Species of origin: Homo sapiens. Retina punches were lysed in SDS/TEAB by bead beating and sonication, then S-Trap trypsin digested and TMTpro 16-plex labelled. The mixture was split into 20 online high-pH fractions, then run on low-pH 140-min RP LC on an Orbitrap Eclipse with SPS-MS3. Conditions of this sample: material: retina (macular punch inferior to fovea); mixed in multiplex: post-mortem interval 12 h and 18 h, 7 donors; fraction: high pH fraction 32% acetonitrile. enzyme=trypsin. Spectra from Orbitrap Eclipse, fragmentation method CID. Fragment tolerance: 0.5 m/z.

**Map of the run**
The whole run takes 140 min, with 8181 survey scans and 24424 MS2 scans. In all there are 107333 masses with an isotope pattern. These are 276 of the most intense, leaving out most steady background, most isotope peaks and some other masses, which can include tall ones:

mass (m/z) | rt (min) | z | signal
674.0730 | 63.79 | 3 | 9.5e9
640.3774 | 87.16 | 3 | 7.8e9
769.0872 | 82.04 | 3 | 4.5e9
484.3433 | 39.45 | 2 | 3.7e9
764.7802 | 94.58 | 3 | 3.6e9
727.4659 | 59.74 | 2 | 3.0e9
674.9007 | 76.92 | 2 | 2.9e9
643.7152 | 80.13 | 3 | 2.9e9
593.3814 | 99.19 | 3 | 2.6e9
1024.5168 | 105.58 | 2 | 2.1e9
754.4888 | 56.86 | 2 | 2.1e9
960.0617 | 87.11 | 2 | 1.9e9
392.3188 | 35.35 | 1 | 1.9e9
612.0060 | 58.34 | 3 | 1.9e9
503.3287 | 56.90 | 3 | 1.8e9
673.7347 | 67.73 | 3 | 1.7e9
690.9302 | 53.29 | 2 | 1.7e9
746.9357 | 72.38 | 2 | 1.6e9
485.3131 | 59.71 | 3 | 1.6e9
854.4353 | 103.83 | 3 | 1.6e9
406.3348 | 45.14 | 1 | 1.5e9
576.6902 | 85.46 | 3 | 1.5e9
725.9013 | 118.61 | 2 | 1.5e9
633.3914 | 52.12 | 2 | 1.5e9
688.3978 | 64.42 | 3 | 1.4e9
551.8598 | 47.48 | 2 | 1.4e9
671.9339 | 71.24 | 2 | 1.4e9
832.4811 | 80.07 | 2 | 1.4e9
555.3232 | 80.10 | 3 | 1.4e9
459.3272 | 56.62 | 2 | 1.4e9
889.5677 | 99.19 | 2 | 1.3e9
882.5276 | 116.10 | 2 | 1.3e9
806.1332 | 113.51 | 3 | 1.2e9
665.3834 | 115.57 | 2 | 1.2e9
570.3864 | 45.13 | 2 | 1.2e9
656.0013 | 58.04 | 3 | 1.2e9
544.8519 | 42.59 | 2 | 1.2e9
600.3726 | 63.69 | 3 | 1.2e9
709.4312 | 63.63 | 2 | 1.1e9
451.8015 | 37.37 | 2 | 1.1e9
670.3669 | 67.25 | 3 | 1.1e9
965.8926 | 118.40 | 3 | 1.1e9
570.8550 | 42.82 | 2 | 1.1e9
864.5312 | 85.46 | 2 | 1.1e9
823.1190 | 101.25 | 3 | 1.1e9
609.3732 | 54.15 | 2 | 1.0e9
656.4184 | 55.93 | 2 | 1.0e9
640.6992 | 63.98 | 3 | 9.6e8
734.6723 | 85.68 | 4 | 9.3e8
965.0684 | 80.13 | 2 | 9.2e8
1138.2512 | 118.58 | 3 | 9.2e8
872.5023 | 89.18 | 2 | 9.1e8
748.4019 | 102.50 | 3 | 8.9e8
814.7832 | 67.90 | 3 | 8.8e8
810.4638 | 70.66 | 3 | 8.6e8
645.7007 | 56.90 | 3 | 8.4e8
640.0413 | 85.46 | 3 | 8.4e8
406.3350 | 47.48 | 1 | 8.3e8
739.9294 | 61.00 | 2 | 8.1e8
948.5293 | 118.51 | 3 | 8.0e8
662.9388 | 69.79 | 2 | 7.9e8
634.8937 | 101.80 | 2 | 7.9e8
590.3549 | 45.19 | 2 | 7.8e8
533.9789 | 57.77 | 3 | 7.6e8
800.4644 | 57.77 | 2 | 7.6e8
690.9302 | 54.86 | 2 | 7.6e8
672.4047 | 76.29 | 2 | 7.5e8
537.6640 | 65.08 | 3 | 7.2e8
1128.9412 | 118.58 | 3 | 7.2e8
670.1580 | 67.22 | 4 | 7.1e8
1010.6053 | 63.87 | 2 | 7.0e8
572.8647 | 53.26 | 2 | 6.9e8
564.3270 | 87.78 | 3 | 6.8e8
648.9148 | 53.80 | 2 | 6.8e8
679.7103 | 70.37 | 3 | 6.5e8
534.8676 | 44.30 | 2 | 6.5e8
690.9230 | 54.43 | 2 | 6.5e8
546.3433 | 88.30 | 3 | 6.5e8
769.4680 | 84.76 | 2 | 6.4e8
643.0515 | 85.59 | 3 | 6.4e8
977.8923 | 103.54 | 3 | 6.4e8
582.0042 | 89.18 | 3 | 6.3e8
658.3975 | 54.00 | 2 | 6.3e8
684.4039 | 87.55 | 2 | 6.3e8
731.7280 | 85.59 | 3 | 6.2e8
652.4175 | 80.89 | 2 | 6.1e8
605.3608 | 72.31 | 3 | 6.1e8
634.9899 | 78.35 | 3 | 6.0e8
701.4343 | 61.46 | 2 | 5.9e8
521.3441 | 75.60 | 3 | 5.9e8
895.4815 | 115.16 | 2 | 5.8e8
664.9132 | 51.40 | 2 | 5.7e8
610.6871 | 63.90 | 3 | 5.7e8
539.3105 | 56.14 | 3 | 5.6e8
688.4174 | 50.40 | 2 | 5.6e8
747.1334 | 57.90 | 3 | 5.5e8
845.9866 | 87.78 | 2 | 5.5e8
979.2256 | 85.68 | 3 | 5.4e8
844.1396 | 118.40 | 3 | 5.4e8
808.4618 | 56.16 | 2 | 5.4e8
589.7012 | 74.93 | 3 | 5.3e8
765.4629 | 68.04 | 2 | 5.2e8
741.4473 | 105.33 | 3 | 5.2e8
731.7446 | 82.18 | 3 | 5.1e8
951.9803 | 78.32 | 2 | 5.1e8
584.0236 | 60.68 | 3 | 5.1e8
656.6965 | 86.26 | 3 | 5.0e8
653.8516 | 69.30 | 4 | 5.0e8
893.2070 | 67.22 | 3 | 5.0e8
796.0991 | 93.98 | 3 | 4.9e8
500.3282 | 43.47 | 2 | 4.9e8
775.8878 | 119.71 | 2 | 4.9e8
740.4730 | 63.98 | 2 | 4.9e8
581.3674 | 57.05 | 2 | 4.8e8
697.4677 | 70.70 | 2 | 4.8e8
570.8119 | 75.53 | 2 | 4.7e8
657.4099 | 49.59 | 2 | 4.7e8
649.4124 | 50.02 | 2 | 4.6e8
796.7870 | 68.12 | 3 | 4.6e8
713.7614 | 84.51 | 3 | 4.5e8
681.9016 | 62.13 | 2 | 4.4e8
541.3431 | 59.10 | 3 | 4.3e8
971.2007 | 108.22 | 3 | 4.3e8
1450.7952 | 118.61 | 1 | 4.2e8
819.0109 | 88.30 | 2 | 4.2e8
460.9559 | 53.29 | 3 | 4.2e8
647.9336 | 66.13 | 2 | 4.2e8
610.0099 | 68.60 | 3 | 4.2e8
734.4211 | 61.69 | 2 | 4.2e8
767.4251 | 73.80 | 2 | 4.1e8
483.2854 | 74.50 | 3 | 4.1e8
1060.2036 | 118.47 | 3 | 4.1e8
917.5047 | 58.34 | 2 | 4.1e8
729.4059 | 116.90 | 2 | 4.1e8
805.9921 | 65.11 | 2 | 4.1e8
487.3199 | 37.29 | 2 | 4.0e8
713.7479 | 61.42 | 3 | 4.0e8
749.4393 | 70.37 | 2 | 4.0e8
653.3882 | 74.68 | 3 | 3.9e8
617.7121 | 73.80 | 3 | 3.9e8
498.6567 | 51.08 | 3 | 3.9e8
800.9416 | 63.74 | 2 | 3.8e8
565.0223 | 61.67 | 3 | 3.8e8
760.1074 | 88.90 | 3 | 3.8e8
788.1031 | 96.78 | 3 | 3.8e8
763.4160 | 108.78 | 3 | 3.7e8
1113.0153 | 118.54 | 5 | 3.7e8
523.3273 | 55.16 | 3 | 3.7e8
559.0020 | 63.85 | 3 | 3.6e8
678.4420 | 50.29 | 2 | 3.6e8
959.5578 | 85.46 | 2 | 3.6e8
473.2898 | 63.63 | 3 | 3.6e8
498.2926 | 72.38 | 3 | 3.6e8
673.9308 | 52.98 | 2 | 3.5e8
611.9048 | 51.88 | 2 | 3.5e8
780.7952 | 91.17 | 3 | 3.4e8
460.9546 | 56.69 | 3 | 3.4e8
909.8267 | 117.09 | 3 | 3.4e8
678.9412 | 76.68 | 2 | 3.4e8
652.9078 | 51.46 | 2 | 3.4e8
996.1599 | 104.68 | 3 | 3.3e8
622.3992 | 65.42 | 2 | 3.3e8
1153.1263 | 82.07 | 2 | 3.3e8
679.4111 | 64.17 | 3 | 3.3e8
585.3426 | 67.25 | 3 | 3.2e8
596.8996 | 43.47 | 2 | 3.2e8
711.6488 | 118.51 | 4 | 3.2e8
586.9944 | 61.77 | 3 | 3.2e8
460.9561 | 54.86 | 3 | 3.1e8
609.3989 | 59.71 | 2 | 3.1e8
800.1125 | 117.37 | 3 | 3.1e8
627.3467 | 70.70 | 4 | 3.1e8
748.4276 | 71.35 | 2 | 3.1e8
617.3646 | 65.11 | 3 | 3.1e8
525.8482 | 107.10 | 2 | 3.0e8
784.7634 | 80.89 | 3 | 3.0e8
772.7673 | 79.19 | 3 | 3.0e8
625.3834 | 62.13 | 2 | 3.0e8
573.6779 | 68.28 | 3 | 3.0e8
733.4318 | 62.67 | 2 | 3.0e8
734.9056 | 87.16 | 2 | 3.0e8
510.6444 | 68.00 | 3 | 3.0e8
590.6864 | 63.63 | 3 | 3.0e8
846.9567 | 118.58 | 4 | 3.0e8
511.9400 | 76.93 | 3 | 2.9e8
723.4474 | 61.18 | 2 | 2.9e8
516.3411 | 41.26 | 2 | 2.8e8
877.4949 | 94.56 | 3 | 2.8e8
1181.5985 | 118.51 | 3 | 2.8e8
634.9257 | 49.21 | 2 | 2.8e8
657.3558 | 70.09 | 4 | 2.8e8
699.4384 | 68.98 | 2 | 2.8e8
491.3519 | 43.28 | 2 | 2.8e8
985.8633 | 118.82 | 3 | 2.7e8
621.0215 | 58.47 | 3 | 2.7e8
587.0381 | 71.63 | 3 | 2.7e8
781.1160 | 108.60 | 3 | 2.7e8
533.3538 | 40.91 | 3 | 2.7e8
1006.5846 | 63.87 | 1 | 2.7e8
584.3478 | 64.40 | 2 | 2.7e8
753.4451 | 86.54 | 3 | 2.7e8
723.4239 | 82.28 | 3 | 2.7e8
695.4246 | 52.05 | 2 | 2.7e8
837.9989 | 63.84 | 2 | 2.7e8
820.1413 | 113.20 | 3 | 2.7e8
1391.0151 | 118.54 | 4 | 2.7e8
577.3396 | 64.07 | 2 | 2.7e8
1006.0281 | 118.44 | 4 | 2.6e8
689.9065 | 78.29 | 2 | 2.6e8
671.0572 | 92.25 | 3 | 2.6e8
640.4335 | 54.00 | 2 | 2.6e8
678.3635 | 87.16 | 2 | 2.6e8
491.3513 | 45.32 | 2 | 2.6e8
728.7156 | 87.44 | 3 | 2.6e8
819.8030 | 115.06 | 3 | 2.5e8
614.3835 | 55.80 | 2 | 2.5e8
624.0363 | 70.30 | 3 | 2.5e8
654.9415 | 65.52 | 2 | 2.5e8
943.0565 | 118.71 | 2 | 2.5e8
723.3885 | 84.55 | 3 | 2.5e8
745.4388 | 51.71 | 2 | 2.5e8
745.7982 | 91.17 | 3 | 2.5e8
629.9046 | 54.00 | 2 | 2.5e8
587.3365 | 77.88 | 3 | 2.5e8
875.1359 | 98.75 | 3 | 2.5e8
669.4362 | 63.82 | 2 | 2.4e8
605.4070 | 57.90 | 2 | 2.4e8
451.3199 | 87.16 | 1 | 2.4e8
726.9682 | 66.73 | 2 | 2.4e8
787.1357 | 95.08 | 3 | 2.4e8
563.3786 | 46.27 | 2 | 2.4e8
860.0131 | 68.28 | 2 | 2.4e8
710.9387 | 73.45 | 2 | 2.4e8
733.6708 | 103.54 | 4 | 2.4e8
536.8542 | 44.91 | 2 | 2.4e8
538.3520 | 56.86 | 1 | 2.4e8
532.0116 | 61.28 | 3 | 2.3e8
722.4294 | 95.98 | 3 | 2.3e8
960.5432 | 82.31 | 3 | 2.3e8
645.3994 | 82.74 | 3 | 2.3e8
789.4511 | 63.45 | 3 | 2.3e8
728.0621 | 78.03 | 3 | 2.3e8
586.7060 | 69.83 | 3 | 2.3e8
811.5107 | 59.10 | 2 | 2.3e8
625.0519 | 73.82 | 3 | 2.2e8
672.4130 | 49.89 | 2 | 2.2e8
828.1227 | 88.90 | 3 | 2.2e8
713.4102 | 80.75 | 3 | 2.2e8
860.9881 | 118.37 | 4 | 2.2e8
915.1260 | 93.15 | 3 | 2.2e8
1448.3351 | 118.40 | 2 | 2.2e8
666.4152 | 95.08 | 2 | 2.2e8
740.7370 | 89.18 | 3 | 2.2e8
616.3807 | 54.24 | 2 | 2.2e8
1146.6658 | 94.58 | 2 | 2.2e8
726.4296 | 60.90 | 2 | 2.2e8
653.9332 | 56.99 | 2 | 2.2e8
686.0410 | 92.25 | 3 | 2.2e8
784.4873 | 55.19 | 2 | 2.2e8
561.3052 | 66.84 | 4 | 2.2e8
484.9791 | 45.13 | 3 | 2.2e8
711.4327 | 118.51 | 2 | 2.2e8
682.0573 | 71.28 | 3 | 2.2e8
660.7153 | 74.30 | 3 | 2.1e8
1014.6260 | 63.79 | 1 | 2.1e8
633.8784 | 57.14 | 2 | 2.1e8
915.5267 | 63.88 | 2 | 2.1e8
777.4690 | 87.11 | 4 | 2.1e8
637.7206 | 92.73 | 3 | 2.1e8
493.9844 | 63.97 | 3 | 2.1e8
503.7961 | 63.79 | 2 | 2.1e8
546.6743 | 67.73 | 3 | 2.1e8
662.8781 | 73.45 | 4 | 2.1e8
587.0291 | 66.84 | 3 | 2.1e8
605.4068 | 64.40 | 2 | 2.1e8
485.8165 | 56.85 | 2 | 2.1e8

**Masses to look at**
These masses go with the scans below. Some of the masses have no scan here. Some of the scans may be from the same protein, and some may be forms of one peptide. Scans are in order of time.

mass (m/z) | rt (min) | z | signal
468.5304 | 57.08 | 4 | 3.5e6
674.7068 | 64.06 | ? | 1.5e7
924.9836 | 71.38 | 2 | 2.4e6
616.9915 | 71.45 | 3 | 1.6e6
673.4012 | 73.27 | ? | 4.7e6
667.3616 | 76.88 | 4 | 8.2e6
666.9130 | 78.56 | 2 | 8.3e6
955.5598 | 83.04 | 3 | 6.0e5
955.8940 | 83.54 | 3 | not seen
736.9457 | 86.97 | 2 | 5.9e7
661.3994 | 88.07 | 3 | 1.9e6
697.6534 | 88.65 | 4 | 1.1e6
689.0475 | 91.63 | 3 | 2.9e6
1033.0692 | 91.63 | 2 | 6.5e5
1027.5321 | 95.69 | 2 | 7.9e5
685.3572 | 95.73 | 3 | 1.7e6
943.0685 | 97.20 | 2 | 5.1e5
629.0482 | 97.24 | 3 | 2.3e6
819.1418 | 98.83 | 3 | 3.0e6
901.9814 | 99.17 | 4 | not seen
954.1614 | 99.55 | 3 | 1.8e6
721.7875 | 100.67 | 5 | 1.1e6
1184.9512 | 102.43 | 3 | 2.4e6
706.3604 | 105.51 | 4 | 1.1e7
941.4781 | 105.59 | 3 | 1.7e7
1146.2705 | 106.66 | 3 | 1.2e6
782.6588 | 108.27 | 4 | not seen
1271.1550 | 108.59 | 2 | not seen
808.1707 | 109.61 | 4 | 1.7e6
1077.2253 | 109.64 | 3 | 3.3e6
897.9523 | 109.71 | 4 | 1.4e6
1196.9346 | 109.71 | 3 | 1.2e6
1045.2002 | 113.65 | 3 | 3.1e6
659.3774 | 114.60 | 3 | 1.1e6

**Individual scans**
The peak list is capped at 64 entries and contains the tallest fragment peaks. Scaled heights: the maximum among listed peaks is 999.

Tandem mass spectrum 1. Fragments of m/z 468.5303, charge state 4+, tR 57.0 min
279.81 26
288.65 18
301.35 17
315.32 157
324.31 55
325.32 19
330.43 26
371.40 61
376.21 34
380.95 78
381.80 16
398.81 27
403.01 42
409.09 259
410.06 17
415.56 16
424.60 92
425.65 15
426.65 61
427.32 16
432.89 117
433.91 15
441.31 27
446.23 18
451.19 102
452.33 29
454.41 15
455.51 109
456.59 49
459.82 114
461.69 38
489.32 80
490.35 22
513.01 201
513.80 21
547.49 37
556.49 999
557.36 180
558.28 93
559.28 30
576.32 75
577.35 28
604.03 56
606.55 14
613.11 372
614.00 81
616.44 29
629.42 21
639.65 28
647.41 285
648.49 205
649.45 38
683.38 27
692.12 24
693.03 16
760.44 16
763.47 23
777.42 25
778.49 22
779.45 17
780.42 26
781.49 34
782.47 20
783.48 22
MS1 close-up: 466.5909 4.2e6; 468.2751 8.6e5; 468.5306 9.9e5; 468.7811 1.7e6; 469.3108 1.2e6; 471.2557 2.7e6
Assignment: (tmtpro)-ALSALSDLHAHK(tmtpro)
Match probability: 99%
Other contenders: none
Source protein: Hemoglobin subunit alpha (HBA1, P69905) (or a close relative)
Ions assigned: 376.21 b1, 409.09 y8^3, 424.60 b6^2, 432.89 y9^3, 451.19 y1, 452.33 y1 isotope, 455.51 y5^2, 489.32 b2, 490.35 b2 isotope, 513.01 y6^2, 556.49 y7^2, 576.32 b3, 577.35 b3 isotope, 613.11 y8^2, 647.41 b4

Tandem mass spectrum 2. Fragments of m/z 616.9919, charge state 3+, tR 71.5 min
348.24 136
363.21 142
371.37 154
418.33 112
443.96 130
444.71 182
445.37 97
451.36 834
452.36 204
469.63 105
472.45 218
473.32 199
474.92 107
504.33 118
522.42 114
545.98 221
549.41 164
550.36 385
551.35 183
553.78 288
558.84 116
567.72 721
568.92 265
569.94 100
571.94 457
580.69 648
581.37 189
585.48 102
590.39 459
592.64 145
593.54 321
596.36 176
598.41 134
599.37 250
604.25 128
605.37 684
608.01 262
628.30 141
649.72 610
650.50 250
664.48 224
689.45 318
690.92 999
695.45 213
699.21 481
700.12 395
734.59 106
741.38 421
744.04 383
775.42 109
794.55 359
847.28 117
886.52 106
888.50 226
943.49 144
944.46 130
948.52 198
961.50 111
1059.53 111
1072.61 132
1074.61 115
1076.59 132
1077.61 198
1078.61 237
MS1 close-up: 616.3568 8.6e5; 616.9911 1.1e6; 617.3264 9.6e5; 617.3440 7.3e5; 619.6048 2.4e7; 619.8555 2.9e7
Assignment: (tmtpro)-YC(cam)LFGNTVNLTSR
Match probability: 99%
Other contenders: none
Source protein: Guanylate cyclase soluble subunit beta-1 (GUCY1B1, Q02153)
Ions assigned: 363.21 y3, 571.94 b7-H2O^2, 580.69 b7^2, 590.39 y5, 628.30 b2, 689.45 y6, 741.38 b3, 744.04 b10^2, 794.55 b11^2, 888.50 b4, 961.50 y9, 1059.53 b6

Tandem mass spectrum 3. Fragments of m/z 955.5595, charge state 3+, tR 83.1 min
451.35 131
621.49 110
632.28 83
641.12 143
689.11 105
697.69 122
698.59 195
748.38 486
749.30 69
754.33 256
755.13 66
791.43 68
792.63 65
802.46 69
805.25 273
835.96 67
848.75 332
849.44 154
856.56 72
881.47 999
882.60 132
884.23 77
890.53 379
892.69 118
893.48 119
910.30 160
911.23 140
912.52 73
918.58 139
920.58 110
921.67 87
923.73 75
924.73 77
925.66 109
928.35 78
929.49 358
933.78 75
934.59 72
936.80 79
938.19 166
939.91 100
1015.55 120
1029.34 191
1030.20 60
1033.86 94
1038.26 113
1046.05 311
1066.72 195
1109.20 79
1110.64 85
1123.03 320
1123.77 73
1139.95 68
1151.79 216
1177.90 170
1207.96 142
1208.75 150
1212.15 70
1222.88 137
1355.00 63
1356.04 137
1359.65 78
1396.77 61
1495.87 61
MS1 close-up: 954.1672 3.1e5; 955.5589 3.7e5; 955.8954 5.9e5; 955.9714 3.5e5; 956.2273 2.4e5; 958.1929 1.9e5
Assignment: (tmtpro)-K(tmtpro)VETITIIYDC(cam)EGLGLK(tmtpro)
Match probability: 99%
Other contenders: none
Source protein: SEC14-like protein 2 (SEC14L2, O76054)
Ions assigned: 451.35 y1, 621.49 y3, 641.12 b6^2, 697.69 b7^2, 754.33 b8^2, 791.43 y5, 884.23 b10-H2O^2, 893.48 b10^2, 920.58 y6, 1066.72 b4, 1123.03 b14^2, 1207.96 b16^2

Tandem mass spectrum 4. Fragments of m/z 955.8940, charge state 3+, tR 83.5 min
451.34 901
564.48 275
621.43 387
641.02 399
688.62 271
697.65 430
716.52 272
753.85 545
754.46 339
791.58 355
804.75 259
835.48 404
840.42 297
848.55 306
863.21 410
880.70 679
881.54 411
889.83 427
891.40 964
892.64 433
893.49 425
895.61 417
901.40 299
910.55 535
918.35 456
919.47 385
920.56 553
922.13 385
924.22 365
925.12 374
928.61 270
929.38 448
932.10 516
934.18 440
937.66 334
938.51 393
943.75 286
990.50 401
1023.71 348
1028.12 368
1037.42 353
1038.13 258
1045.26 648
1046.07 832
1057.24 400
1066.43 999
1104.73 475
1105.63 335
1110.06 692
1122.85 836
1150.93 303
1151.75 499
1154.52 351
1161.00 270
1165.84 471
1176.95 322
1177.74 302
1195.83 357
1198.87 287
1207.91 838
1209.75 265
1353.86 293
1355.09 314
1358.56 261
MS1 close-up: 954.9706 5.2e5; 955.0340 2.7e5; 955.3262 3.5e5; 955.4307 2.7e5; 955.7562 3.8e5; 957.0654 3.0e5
Assignment: (tmtpro)-K(tmtpro)VETITIIYDC(cam)EGLGLK(tmtpro) picked at isotope +1
Match probability: 99%
Other contenders: none
Source protein: SEC14-like protein 2 (SEC14L2, O76054)
Ions assigned: 451.34 y1, 564.48 y2, 621.43 y3, 641.02 b6^2, 688.62 b7-H2O^2, 697.65 b7^2, 716.52 y4-H2O, 753.85 b8^2, 791.58 y5, 835.48 b9^2, 920.56 y6, 937.66 a3, 1037.42 b12^2, 1066.43 b13^2 or b4, 1122.85 b14^2, 1198.87 b16-H2O^2, 1207.91 b16^2, 1358.56 y9

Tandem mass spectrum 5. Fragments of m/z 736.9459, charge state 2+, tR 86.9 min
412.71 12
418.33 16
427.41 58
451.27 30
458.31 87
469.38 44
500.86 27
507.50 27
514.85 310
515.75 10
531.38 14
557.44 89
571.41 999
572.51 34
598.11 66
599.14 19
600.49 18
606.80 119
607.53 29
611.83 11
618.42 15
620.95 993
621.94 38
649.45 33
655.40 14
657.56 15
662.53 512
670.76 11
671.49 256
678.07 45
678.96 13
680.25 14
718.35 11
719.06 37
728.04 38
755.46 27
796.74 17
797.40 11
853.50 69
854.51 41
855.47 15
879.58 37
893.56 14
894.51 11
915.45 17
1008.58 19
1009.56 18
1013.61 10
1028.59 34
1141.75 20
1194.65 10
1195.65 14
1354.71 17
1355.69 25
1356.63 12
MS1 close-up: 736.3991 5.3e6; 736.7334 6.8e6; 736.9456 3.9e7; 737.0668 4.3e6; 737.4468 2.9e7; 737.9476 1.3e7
Assignment: (tmtpro)-LLSHC(cam)LLVTL
Match probability: 99%
Other contenders: none
Source protein: Hemoglobin subunit alpha (HBA1, P69905) (or a close relative)
Ions assigned: 427.41 y4-H2O, 458.31 b5^2, 514.85 b6^2, 571.41 b7^2, 620.95 b8^2, 662.53 b9-H2O^2, 671.49 b9^2, 728.04 prec-H2O^2, 755.46 b4, 1028.59 b6, 1141.75 b7

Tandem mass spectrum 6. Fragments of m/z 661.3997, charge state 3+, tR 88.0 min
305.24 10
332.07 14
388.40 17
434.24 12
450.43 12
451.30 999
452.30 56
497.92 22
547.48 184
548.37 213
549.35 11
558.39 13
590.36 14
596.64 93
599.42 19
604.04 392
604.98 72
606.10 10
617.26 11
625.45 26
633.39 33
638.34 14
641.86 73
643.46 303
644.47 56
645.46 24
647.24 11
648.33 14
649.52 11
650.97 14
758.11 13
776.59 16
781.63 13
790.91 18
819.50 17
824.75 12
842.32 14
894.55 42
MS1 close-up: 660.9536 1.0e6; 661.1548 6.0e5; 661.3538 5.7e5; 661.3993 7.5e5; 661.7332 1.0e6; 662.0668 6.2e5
Assignment: (tmtpro)-VNFTVEVLLPDK(tmtpro)
Match probability: 90%
Other contenders: none
Source protein: SEC14-like protein 2 (SEC14L2, O76054)
Ions assigned: 451.30 y1, 452.30 y1 isotope, 497.92 b6^2, 547.48 b7^2, 548.37 y2-H2O, 549.35 y2-H2O isotope, 604.04 b8^2

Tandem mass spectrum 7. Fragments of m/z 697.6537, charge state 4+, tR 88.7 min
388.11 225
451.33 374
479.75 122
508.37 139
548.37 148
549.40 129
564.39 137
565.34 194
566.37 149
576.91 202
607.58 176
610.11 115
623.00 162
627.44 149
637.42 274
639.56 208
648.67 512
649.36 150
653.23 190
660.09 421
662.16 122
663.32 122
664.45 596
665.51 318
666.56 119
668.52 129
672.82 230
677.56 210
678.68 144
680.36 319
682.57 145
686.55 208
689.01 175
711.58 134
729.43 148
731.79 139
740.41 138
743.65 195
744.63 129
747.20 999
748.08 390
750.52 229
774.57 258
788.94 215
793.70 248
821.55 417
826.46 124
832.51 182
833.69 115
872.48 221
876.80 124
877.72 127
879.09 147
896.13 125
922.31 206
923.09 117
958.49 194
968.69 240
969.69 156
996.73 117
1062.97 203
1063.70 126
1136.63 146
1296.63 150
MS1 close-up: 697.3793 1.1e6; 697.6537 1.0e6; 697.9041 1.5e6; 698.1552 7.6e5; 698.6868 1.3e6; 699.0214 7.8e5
Assignment: (tmtpro)-LFVPALDK(tmtpro)PETDLLSHLDR
Match probability: 98%
Other contenders: none
Source protein: Dual specificity protein phosphatase 12 (DUSP12, Q9UNI6)
Ions assigned: 565.34 b2, 576.91 y12^3, 627.44 y5, 648.67 y11^2, 664.45 b3, 665.51 b3 isotope, 740.41 y6, 747.20 b8^2, 832.51 b5, 833.69 b5 isotope, 922.31 y13^2, 1062.97 y16^2

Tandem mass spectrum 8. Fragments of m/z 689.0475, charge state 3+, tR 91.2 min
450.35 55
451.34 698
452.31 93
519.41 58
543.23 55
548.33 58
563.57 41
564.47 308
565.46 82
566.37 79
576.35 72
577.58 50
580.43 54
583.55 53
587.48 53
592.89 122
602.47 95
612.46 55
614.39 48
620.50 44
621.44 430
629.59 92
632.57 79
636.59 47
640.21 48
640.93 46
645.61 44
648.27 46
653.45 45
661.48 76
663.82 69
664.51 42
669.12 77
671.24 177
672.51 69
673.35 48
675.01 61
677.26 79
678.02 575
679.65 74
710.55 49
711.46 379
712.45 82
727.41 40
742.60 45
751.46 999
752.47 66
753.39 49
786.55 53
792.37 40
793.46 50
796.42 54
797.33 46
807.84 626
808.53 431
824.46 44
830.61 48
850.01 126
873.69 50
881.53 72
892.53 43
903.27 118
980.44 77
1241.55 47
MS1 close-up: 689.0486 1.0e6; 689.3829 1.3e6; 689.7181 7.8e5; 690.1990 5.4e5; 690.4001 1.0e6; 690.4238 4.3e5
Assignment: (tmtpro)-MSDGADVGFGIFLK(tmtpro)
Match probability: 90%
Other contenders: none
Source protein: SEC14-like protein 2 (SEC14L2, O76054)
Ions assigned: 451.34 y1, 452.31 y1 isotope, 564.47 y2, 565.46 y2 isotope, 592.89 y8^2 or b9^2, 621.44 b10^2, 678.02 b11^2, 711.46 y3, 712.45 y3 isotope, 751.46 b12^2, 807.84 b13^2, 824.46 y4, 980.44 b7, 1241.55 b10

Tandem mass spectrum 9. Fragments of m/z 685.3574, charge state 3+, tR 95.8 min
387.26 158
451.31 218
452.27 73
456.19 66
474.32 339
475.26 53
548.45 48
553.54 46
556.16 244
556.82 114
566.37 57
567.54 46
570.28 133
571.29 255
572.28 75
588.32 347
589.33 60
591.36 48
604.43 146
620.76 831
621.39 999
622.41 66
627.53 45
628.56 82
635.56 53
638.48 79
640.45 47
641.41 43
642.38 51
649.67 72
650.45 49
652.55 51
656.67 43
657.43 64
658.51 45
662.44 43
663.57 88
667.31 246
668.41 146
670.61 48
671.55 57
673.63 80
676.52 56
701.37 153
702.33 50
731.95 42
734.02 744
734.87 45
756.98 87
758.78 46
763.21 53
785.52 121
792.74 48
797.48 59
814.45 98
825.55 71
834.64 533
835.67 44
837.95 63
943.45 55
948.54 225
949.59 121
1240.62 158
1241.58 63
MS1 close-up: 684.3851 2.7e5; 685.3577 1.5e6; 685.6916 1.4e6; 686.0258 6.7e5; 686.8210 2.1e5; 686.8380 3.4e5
Assignment: (tmtpro)-FSVFYYEILNSPDR
Match probability: 99%
Other contenders: none
Source protein: 14-3-3 protein epsilon (YWHAE, P62258)
Ions assigned: 387.26 y3, 474.32 y4, 475.26 y4 isotope, 570.28 y5-H2O, 571.29 y5-NH3, 572.28 y5-NH3 isotope, 588.32 y5, 589.33 y5 isotope, 620.76 b7^2, 635.56 y10^2, 638.48 b3, 701.37 y6, 702.33 y6 isotope, 734.02 b9^2, 785.52 b4, 797.48 y7-NH3, 814.45 y7, 834.64 b11^2, 943.45 y8, 948.54 b5, 949.59 b5 isotope, 1240.62 b7, 1241.58 b7 isotope

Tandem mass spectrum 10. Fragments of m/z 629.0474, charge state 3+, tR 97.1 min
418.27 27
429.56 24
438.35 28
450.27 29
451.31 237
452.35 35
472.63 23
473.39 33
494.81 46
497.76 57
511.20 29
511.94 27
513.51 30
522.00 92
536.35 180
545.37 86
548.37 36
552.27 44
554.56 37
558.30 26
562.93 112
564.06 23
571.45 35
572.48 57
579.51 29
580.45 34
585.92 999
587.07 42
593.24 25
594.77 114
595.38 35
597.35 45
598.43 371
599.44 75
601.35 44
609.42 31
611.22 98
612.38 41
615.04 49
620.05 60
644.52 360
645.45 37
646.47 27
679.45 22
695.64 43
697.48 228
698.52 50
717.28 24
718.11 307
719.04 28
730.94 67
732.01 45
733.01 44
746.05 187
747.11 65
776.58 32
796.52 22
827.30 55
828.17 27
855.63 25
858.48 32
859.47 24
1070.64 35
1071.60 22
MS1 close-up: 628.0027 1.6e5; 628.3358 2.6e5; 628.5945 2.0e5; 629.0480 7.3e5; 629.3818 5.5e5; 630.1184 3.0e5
Assignment: (tmtpro)-GEVGDILTVVFK(tmtpro)
Match probability: 90%
Other contenders: none
Source protein: Hephaestin (HEPH, Q9BQS7)
Ions assigned: 451.31 y1, 452.35 y1 isotope, 536.35 b8-H2O^2, 545.37 b8^2, 585.92 b9-H2O^2, 594.77 b9^2, 598.43 y2, 599.44 y2 isotope, 611.22 y8-H2O^2 or y8-NH3^2, 644.52 b10^2, 697.48 y3, 698.52 y3 isotope, 718.11 b11^2, 796.52 y4

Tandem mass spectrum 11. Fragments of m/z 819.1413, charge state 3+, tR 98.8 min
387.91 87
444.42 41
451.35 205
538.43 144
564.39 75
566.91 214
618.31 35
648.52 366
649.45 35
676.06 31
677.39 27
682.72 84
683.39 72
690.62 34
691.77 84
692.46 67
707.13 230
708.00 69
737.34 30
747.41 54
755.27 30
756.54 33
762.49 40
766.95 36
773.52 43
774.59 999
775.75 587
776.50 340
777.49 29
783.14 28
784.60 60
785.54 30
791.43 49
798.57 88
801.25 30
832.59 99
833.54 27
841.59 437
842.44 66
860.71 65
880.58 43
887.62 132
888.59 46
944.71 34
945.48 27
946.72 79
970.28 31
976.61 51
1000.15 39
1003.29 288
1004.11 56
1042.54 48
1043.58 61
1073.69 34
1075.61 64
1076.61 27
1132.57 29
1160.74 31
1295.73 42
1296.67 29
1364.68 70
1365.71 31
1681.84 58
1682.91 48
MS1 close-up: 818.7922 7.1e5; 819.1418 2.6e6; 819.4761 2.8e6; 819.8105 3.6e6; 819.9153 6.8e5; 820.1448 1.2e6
Assignment: (tmtpro)-DVVETQVGYSWLPLLK(tmtpro)
Match probability: 99%
Other contenders: none
Source protein: Dedicator of cytokinesis protein 9 (DOCK9, Q9BZ29)
Ions assigned: 387.91 y4^2, 444.42 y5^2, 451.35 y1, 538.43 b7^2, 564.39 y2, 566.91 b8^2, 618.31 b3, 648.52 b9^2, 677.39 y3, 682.72 b10-H2O^2 or y9-NH3^2, 691.77 b10^2, 747.41 b4, 756.54 y4-H2O, 774.59 y4, 775.75 y4 isotope, 832.59 b12-H2O^2, 841.59 b12^2, 887.62 y5, 888.59 y5 isotope, 946.72 b14^2, 976.61 b6, 1003.29 b15^2, 1073.69 y6, 1075.61 b7, 1076.61 b7 isotope, 1132.57 b8, 1160.74 y7, 1295.73 b9, 1296.67 b9 isotope, 1364.68 b10-H2O, 1681.84 b12, 1682.91 b12 isotope

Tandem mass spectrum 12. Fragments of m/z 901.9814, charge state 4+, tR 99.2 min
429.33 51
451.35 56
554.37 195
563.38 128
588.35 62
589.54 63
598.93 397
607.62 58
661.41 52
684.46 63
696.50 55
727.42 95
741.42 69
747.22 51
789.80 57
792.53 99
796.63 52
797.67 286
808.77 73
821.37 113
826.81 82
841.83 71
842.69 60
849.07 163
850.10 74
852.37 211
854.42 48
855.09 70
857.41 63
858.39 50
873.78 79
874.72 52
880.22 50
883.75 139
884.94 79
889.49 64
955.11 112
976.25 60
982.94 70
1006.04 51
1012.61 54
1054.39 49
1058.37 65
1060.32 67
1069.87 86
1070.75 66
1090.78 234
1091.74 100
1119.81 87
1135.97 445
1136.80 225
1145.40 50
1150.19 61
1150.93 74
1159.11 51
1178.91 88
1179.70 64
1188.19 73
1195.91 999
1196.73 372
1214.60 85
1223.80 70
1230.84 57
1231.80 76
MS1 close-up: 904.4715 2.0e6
Assignment: (tmtpro)-VADALTNAVAHVDDMPNALSALSDLHAHK(tmtpro)
Match probability: 90%
Other contenders: none
Source protein: Hemoglobin subunit alpha (HBA1, P69905) (or a close relative)
Ions assigned: 451.35 y1, 588.35 y2, 661.41 b4, 792.53 y19^3, 796.63 y4, 849.07 b14^2, 889.49 y14^2, 955.11 y15^2, 1012.61 y16^2, 1069.87 y17^2, 1119.81 y18^2, 1188.19 y19^2, 1214.60 y20-H2O^2, 1223.80 y20^2, 1230.84 b10

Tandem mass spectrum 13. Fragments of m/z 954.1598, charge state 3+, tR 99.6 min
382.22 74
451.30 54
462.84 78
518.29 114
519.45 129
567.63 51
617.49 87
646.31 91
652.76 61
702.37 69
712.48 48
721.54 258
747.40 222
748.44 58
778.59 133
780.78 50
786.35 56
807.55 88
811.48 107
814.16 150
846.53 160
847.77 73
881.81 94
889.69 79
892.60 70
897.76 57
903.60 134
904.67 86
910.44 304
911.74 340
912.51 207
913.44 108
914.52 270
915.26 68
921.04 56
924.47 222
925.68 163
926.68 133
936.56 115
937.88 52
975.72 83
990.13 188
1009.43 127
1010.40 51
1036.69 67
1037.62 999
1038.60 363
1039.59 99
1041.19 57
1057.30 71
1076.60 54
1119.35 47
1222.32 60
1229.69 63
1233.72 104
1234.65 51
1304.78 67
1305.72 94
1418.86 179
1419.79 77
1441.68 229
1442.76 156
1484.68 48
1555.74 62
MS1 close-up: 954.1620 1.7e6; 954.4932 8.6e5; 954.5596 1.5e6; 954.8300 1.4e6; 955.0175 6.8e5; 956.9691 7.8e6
Assignment: (tmtpro)-MDIFLLPVANPDGYVYTQTQNR picked at isotope +1
Match probability: 95%
Other contenders: none
Source protein: Carboxypeptidase A4 (CPA4, Q9UI42)
Ions assigned: 518.29 y4, 519.45 b6^2, 617.49 b8^2, 646.31 y5, 712.48 y12-H2O^2, 721.54 y12^2, 747.40 y6, 748.44 y6 isotope, 778.59 y13^2, 811.48 b4, 814.16 y14^2, 910.44 y7, 911.74 y16^2, 924.47 b5, 975.72 b15^2, 1009.43 y8, 1010.40 y8 isotope, 1037.62 b6, 1038.60 b6 isotope, 1057.30 b16^2, 1222.32 b19^2, 1229.69 y10, 1233.72 b8, 1234.65 b8 isotope, 1304.78 b9, 1418.86 b10, 1419.79 b10 isotope, 1441.68 y12, 1442.76 y12 isotope, 1555.74 y13

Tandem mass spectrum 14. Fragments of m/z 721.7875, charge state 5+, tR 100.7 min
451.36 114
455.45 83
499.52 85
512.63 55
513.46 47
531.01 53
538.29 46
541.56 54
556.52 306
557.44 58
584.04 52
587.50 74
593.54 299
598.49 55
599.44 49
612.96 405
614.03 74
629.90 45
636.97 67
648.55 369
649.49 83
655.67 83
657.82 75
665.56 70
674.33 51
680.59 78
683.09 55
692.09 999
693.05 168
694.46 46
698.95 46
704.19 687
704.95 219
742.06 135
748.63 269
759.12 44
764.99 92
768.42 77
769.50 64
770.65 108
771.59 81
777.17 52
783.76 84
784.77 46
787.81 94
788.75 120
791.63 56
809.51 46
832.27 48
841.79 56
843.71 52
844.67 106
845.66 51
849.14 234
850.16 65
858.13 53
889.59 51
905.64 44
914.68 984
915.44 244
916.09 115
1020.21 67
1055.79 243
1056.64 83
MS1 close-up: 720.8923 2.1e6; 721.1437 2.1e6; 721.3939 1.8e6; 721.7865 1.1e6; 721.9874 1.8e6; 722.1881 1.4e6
Same neutral mass as scan 12, at another charge. Recurring here: scan 12's b14^2, y1 and y14^2.
Assignment: (tmtpro)-VADALTNAVAHVDDMPNALSALSDLHAHK(tmtpro)
Match probability: 90%
Other contenders: none
Source protein: Hemoglobin subunit alpha (HBA1, P69905) (or a close relative)
Ions assigned: 451.36 y1, 455.45 y5^2, 556.52 y7^2, 593.54 y14^3, 612.96 y8^2, 648.55 y9^2, 692.09 y10^2, 748.63 y11^2, 849.14 b14^2, 889.59 y14^2, 914.68 b15^2, 1020.21 b17^2, 1055.79 b18^2

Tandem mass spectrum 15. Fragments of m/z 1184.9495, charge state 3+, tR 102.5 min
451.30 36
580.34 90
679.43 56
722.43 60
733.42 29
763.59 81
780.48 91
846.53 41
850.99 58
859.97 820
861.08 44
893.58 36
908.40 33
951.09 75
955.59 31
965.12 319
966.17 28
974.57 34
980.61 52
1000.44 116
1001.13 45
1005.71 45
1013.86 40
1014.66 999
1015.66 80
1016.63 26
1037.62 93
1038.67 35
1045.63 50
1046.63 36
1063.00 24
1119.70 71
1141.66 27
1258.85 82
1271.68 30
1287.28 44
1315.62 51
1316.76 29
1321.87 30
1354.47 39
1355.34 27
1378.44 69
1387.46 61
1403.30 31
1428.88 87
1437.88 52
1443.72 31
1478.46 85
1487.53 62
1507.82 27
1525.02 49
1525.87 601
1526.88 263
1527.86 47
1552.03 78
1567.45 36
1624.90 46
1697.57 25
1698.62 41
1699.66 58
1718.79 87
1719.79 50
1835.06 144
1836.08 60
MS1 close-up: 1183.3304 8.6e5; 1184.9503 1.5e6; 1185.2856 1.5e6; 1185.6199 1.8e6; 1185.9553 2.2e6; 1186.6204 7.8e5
Assignment: (tmtpro)-DISILQC(cam)HGDC(cam)DPLVPLMFGSLTVEK(tmtpro)
Match probability: 99%
Other contenders: none
Source protein: Acyl-protein thioesterase 1 (LYPLA1, O75608)
Ions assigned: 451.30 y1, 580.34 y2, 679.43 y3, 722.43 b10^2, 733.42 b4, 763.59 y11^2, 780.48 y4, 846.53 b5, 859.97 b12^2, 893.58 y5, 908.40 b13^2, 965.12 b14^2, 974.57 b6, 980.61 y6, 1014.66 b15^2, 1037.62 y7, 1038.67 y7 isotope, 1063.00 b16^2, 1119.70 b17^2, 1141.66 y18^2, 1258.85 b19^2, 1271.68 b8, 1287.28 b20^2, 1315.62 y9, 1316.76 y9 isotope, 1428.88 y10, 1437.88 b23^2, 1443.72 b10, 1478.46 b24-H2O^2, 1507.82 y11-H2O, 1525.87 y11, 1526.88 y11 isotope, 1567.45 y25^2, 1624.90 y12, 1718.79 b12, 1719.79 b12 isotope, 1835.06 y14, 1836.08 y14 isotope

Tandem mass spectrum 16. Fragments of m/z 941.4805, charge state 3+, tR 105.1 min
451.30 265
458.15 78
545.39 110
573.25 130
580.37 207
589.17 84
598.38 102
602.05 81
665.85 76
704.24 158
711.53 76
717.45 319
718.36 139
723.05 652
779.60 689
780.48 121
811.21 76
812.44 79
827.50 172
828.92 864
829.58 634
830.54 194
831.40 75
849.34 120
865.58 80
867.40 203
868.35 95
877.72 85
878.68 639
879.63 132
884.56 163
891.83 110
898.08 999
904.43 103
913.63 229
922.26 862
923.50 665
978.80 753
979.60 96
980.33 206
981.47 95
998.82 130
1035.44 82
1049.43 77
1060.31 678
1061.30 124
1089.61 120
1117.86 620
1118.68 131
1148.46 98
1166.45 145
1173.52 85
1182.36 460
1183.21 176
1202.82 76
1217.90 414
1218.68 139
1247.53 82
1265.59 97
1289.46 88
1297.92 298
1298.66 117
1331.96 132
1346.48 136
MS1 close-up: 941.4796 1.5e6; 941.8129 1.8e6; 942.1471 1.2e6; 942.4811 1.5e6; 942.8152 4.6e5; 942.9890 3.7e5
Assignment: MPC(cam)AEDYLSVVLNQLC(cam)VLHEK(tmtpro)
Match probability: 99%
Other contenders: none
Source protein: Albumin (ALB, P02768)
Ions assigned: 451.30 y1, 545.39 y6^2, 580.37 y2, 589.17 b5, 602.05 y7^2, 665.85 y8^2, 704.24 b6, 717.45 y3, 718.36 y3 isotope, 723.05 y9^2, 779.60 y10^2, 811.21 b14^2, 828.92 y11^2, 830.54 y4, 831.40 y4 isotope, 849.34 b7-H2O, 867.40 b7 or b15^2, 878.68 y12^2, 898.08 y20^3, 922.26 y13^2, 978.80 y14^2, 980.33 b8, 981.47 b8 isotope, 1049.43 b9-H2O, 1060.31 y15^2, 1089.61 y6, 1117.86 y16^2, 1148.46 b10-H2O, 1166.45 b10, 1182.36 y17^2, 1202.82 y7, 1217.90 y18^2, 1247.53 b11-H2O, 1265.59 b11, 1297.92 y19^2, 1346.48 y20^2

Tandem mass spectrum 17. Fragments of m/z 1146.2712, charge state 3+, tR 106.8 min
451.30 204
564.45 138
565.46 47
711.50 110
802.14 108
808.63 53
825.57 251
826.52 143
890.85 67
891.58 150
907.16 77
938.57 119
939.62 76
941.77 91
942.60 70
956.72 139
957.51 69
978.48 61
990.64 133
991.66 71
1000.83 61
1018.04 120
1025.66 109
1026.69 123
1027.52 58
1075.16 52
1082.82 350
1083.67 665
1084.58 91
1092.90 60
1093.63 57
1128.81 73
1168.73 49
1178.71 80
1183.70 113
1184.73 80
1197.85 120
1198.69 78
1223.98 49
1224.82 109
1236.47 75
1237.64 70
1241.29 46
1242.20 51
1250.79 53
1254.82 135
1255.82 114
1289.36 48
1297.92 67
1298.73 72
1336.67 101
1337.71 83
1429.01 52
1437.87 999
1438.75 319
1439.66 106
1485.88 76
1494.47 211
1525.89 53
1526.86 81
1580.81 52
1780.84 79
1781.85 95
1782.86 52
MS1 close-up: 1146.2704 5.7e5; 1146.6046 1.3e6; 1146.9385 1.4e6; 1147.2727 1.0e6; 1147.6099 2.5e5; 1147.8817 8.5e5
Assignment: (tmtpro)-WQMEVDNETPFVTSTIATGSLNFLK(tmtpro)
Match probability: 99%
Other contenders: none
Source protein: Protein crumbs homolog 1 (CRB1, P82279)
Ions assigned: 451.30 y1, 564.45 y2, 565.46 y2 isotope, 711.50 y3, 808.63 y4-NH3, 825.57 y4, 826.52 y4 isotope, 938.57 y5, 939.62 y5 isotope, 941.77 b13^2, 978.48 b5, 1000.83 y16^2, 1025.66 y6, 1026.69 b15-H2O^2, 1082.82 y7, 1093.63 b6, 1183.70 y8, 1184.73 y8 isotope, 1197.85 b19-H2O^2, 1241.29 b20-H2O^2, 1254.82 y9, 1255.82 y9 isotope, 1297.92 b21-H2O^2, 1336.67 b8, 1337.71 b8 isotope, 1780.84 b12, 1781.85 b12 isotope

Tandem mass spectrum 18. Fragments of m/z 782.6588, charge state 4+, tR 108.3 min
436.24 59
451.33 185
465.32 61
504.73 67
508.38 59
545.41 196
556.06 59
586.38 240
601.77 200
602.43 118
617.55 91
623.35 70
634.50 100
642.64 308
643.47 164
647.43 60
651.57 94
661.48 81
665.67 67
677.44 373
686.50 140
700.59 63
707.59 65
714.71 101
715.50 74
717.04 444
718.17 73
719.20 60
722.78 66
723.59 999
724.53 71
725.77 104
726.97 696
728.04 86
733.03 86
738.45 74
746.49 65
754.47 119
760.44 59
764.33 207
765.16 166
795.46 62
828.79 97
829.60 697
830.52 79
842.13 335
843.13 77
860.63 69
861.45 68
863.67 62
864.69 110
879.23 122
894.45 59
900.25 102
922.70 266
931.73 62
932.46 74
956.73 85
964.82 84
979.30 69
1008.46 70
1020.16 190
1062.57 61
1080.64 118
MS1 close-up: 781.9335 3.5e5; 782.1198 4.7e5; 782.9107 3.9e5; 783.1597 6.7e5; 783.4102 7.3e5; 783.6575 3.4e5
Compared with scan 16, this peptide measures about 305.19 Da heavier. Shared peaks include that scan's y1, y6^2, y7^2 and y13^2.
Assignment: (tmtpro)-MPC(cam)AEDYLSVVLN(deam)QLC(cam)VLHEK(tmtpro)
Match probability: 85%
Other contenders: (tmtpro)-MPC(cam)AEDYLSVVLNQ(deam)LC(cam)VLHEK(tmtpro), 10%
These differ only in where the modification sits.
Source protein: Albumin (ALB, P02768)
Ions assigned (top candidate): 436.24 b1, 451.33 y1, 545.41 y6^2, 586.38 y12^3 or b7^2, 601.77 y7^2, 723.59 y9^2, 726.97 b10-H2O^2, 764.33 b4, 829.60 y11^2, 842.13 b12^2, 879.23 y12^2, 922.70 y13^2, 979.30 y14^2, 1008.46 b6, 1020.16 b15^2

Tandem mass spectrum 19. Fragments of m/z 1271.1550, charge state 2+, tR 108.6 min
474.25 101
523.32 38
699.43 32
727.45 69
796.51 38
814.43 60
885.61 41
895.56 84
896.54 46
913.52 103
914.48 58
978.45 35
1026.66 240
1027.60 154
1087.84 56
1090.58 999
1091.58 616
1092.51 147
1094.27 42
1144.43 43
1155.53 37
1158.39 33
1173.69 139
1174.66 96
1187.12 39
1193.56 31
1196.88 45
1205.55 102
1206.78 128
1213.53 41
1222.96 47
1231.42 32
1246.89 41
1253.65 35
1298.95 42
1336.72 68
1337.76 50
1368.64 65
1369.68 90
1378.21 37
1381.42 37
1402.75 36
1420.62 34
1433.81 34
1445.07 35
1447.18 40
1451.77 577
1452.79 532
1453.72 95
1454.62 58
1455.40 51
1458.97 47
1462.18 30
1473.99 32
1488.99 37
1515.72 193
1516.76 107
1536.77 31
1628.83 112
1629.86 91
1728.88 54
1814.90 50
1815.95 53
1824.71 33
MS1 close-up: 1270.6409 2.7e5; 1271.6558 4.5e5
Assignment: (tmtpro)-AFGFSVIFYDPYLQDGIER
Match probability: 99%
Other contenders: none
Source protein: C-terminal-binding protein 2 (CTBP2, P56545)
Ions assigned: 474.25 y4, 523.32 b2, 727.45 b4, 796.51 b5-H2O, 814.43 b5, 885.61 a6, 895.56 b6-H2O, 913.52 b6, 914.48 b6 isotope, 1026.66 b7, 1027.60 b7 isotope, 1090.58 y9, 1091.58 y9 isotope, 1155.53 b8-H2O, 1173.69 b8, 1174.66 b8 isotope, 1205.55 y10, 1336.72 b9, 1337.76 b9 isotope, 1368.64 y11, 1433.81 b10-H2O, 1451.77 b10, 1452.79 b10 isotope, 1515.72 y12, 1516.76 y12 isotope, 1628.83 y13, 1629.86 y13 isotope, 1814.90 y15, 1815.95 y15 isotope

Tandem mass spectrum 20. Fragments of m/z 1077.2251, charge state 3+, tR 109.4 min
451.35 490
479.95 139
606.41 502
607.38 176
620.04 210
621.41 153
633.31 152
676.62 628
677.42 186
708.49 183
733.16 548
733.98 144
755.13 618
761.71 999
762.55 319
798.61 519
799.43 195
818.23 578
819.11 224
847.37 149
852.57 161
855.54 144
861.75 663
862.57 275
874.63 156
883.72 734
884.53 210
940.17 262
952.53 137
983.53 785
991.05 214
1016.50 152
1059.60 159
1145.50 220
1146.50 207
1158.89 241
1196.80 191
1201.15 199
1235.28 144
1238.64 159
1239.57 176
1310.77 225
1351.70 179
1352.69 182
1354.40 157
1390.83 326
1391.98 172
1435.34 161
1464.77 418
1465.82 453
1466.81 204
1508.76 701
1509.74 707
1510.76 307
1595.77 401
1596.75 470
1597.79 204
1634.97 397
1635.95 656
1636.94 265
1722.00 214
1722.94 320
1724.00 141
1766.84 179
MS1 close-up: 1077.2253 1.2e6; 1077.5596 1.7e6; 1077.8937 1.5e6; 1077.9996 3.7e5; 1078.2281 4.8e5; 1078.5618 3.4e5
Assignment: (tmtpro)-VAMPSWFDIIGLSPDSQEDESGIK(tmtpro)
Match probability: 90%
Other contenders: none
Source protein: Acyl-protein thioesterase 1 (LYPLA1, O75608)
Ions assigned: 451.35 y1, 606.41 b3, 607.38 b3 isotope, 620.04 b8^2, 621.41 y3, 708.49 y4, 755.13 y11^2, 798.61 y12^2, 818.23 b12^2, 852.57 b13-H2O^2, 861.75 b13^2, 874.63 y14-H2O^2, 883.72 y14^2, 940.17 y15^2, 952.53 y6, 1238.64 b8, 1351.70 b9, 1352.69 b9 isotope, 1464.77 b10, 1465.82 b10 isotope, 1508.76 y11, 1509.74 y11 isotope, 1595.77 y12, 1596.75 y12 isotope, 1634.97 b12, 1722.00 b13

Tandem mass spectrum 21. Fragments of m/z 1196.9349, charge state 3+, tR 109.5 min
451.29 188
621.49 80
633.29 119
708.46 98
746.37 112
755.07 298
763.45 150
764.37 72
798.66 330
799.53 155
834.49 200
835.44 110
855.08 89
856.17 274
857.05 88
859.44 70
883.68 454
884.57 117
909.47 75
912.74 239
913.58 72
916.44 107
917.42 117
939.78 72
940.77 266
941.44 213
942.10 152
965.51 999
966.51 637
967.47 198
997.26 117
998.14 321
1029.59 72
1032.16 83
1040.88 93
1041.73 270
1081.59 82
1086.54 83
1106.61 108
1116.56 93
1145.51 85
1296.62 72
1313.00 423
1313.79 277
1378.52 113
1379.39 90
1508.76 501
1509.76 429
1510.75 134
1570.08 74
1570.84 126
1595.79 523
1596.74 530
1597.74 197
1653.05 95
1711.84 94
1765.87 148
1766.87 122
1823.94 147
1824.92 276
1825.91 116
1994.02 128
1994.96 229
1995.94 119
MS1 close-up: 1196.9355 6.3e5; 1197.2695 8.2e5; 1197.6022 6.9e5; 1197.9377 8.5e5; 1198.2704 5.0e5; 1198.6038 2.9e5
Relative to scan 20, the neutral mass is about 359.13 Da heavier. The peaks in common include scan 20's y3, y4, y11, y11^2, y12, y12^2, y14^2 and y15^2. Shifted by that mass: scan 20's b3 to 965.51 (b6 here), b10 to 1823.94 (b13 here), b12 to 1994.02 (b15 here).
Assignment: (tmtpro)-NMNVAMPSWFDIIGLSPDSQEDESGIK(tmtpro)
Match probability: 99%
Other contenders: none
Source protein: Acyl-protein thioesterase 1 (LYPLA1, O75608)
Ions assigned: 451.29 y1, 621.49 y3, 708.46 y4, 746.37 b4-NH3, 755.07 y11^2, 763.45 b4, 764.37 b4 isotope, 798.66 y12^2, 834.49 b5, 835.44 b5 isotope, 855.08 y13^2, 856.17 b12^2, 883.68 y14^2, 912.74 b13^2, 939.78 y15^2, 941.44 b14^2, 965.51 b6, 966.51 b6 isotope, 1032.16 b16-H2O^2, 1081.59 y7, 1296.62 y9, 1313.00 y21^2, 1378.52 y22^2, 1508.76 y11, 1509.76 y11 isotope, 1570.08 b26^2, 1595.79 y12, 1596.74 y12 isotope, 1765.87 y14, 1766.87 y14 isotope, 1823.94 b13, 1994.02 b15

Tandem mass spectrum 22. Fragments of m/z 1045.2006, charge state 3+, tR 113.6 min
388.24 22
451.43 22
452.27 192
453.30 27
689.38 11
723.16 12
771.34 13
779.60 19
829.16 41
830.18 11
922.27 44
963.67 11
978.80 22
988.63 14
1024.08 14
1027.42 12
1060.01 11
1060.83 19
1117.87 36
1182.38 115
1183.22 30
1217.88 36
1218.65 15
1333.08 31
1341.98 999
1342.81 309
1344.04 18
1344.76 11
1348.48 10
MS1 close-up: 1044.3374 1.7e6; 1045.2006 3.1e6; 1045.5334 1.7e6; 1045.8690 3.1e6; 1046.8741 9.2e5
Against scan 16, this peptide measures about 311.16 Da heavier. Shared peaks include that scan's y1, y11^2, y13^2, y14^2, y16^2, y17^2 and y18^2.
Assignment: (tmtpro)-M(ox)PC(triox)AEDYLSVVLNQLC(cam)VLHEK(tmtpro)
Match probability: 85%
Other contenders: another sequence or form, 15%
Source protein: Albumin (ALB, P02768)
Ions assigned: 451.43 y1, 452.27 b1, 453.30 b1 isotope, 829.16 y11^2, 922.27 y13^2, 978.80 y14^2, 1117.87 y16^2, 1182.38 y17^2, 1217.88 y18^2, 1341.98 y20^2

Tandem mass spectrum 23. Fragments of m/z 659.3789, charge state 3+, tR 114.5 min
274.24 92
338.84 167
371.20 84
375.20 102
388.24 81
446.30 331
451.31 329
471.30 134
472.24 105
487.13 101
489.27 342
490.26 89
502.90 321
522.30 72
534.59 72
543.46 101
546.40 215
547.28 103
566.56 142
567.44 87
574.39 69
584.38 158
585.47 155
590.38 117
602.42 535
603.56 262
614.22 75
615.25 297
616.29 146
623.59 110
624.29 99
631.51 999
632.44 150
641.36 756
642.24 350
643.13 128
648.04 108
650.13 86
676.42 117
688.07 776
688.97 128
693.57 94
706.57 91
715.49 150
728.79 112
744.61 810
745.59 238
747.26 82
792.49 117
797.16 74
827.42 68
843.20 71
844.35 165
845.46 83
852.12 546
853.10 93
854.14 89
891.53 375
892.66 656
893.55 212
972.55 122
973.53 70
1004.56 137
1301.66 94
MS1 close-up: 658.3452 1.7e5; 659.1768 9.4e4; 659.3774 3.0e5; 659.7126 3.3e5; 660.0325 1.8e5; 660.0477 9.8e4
Assignment: (tmtpro)-C(cam)VDLVIQELINTVR
Match probability: 99%
Other contenders: none
Source protein: Dynamin-2 (DNM2, P50570)
Ions assigned: 274.24 y2, 375.20 y3, 446.30 b5^2, 471.30 y4-H2O, 487.13 y8^2, 489.27 y4, 490.26 y4 isotope, 502.90 b6^2, 534.59 y9-H2O^2, 543.46 y9^2, 546.40 b2-H2O, 547.28 b2-H2O isotope, 602.42 y5, 603.56 y5 isotope, 631.51 b8^2, 688.07 b9^2, 715.49 y6, 744.61 b10^2, 792.49 b4, 827.42 y7-NH3, 843.20 b12-H2O^2, 852.12 b12^2, 891.53 b5, 892.66 b13-H2O^2, 972.55 y8, 973.53 y8 isotope, 1004.56 b6

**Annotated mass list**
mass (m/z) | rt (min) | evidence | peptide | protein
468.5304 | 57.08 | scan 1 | (tmtpro)-ALSALSDLHAHK(tmtpro) | HBA1 (or a close relative)
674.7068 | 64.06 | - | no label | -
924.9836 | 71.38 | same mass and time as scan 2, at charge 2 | (tmtpro)-YC(cam)LFGNTVNLTSR | GUCY1B1
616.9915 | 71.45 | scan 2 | (tmtpro)-YC(cam)LFGNTVNLTSR | GUCY1B1
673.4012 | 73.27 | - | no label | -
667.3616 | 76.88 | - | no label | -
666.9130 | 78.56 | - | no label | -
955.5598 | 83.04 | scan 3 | (tmtpro)-K(tmtpro)VETITIIYDC(cam)EGLGLK(tmtpro) | SEC14L2
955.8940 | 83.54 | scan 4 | (tmtpro)-K(tmtpro)VETITIIYDC(cam)EGLGLK(tmtpro) picked at isotope +1 | SEC14L2
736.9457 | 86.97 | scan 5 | (tmtpro)-LLSHC(cam)LLVTL | HBA1 (or a close relative)
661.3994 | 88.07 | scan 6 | (tmtpro)-VNFTVEVLLPDK(tmtpro) | SEC14L2
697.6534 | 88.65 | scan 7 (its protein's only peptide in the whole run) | (tmtpro)-LFVPALDK(tmtpro)PETDLLSHLDR | DUSP12 (rests on one peptide)
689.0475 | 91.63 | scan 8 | (tmtpro)-MSDGADVGFGIFLK(tmtpro) | SEC14L2
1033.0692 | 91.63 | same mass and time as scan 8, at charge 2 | (tmtpro)-MSDGADVGFGIFLK(tmtpro) | SEC14L2
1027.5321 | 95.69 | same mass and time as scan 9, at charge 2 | (tmtpro)-FSVFYYEILNSPDR | YWHAE
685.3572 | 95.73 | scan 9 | (tmtpro)-FSVFYYEILNSPDR | YWHAE
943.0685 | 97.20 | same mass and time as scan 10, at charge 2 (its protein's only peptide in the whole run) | (tmtpro)-GEVGDILTVVFK(tmtpro) | HEPH (rests on one peptide)
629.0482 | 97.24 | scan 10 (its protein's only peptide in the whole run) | (tmtpro)-GEVGDILTVVFK(tmtpro) | HEPH (rests on one peptide)
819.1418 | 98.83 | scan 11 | (tmtpro)-DVVETQVGYSWLPLLK(tmtpro) | DOCK9
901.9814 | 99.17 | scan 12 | (tmtpro)-VADALTNAVAHVDDMPNALSALSDLHAHK(tmtpro) | HBA1 (or a close relative)
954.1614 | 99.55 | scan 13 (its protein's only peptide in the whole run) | (tmtpro)-MDIFLLPVANPDGYVYTQTQNR picked at isotope +1 | CPA4 (rests on one peptide)
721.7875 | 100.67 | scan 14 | (tmtpro)-VADALTNAVAHVDDMPNALSALSDLHAHK(tmtpro) | HBA1 (or a close relative)
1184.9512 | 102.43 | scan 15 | (tmtpro)-DISILQC(cam)HGDC(cam)DPLVPLMFGSLTVEK(tmtpro) | LYPLA1
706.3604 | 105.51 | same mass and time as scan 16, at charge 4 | MPC(cam)AEDYLSVVLNQLC(cam)VLHEK(tmtpro) | ALB
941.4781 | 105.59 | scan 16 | MPC(cam)AEDYLSVVLNQLC(cam)VLHEK(tmtpro) | ALB
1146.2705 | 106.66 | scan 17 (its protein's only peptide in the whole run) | (tmtpro)-WQMEVDNETPFVTSTIATGSLNFLK(tmtpro) | CRB1 (rests on one peptide)
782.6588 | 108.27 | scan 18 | (tmtpro)-MPC(cam)AEDYLSVVLN(deam)QLC(cam)VLHEK(tmtpro) (site uncertain) | ALB
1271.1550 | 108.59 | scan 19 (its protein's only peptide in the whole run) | (tmtpro)-AFGFSVIFYDPYLQDGIER | CTBP2 (rests on one peptide)
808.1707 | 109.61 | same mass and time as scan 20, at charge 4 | (tmtpro)-VAMPSWFDIIGLSPDSQEDESGIK(tmtpro) | LYPLA1
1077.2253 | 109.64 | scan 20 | (tmtpro)-VAMPSWFDIIGLSPDSQEDESGIK(tmtpro) | LYPLA1
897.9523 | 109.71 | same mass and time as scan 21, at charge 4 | (tmtpro)-NMNVAMPSWFDIIGLSPDSQEDESGIK(tmtpro) | LYPLA1
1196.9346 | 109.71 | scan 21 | (tmtpro)-NMNVAMPSWFDIIGLSPDSQEDESGIK(tmtpro) | LYPLA1
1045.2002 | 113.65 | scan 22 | (tmtpro)-M(ox)PC(triox)AEDYLSVVLNQLC(cam)VLHEK(tmtpro) | ALB
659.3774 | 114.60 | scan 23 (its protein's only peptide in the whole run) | (tmtpro)-C(cam)VDLVIQELINTVR | DNM2 (rests on one peptide)

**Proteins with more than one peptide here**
- Scans 1, 5, 12 and 14: 3 peptides of Hemoglobin subunit alpha (HBA1, P69905). These scans cover residues 63-91 and 101-110 of its 142 residues. 1 of the peptides could also come from a close relative.
- Scans 3, 4, 6 and 8: 3 peptides of SEC14-like protein 2 (SEC14L2, O76054). These scans cover residues 145-161, 308-321 and 377-388 of its 403 residues.
- Scans 15, 20 and 21: 3 peptides of Acyl-protein thioesterase 1 (LYPLA1, O75608). These scans cover residues 64-90 and 163-188 of its 230 residues.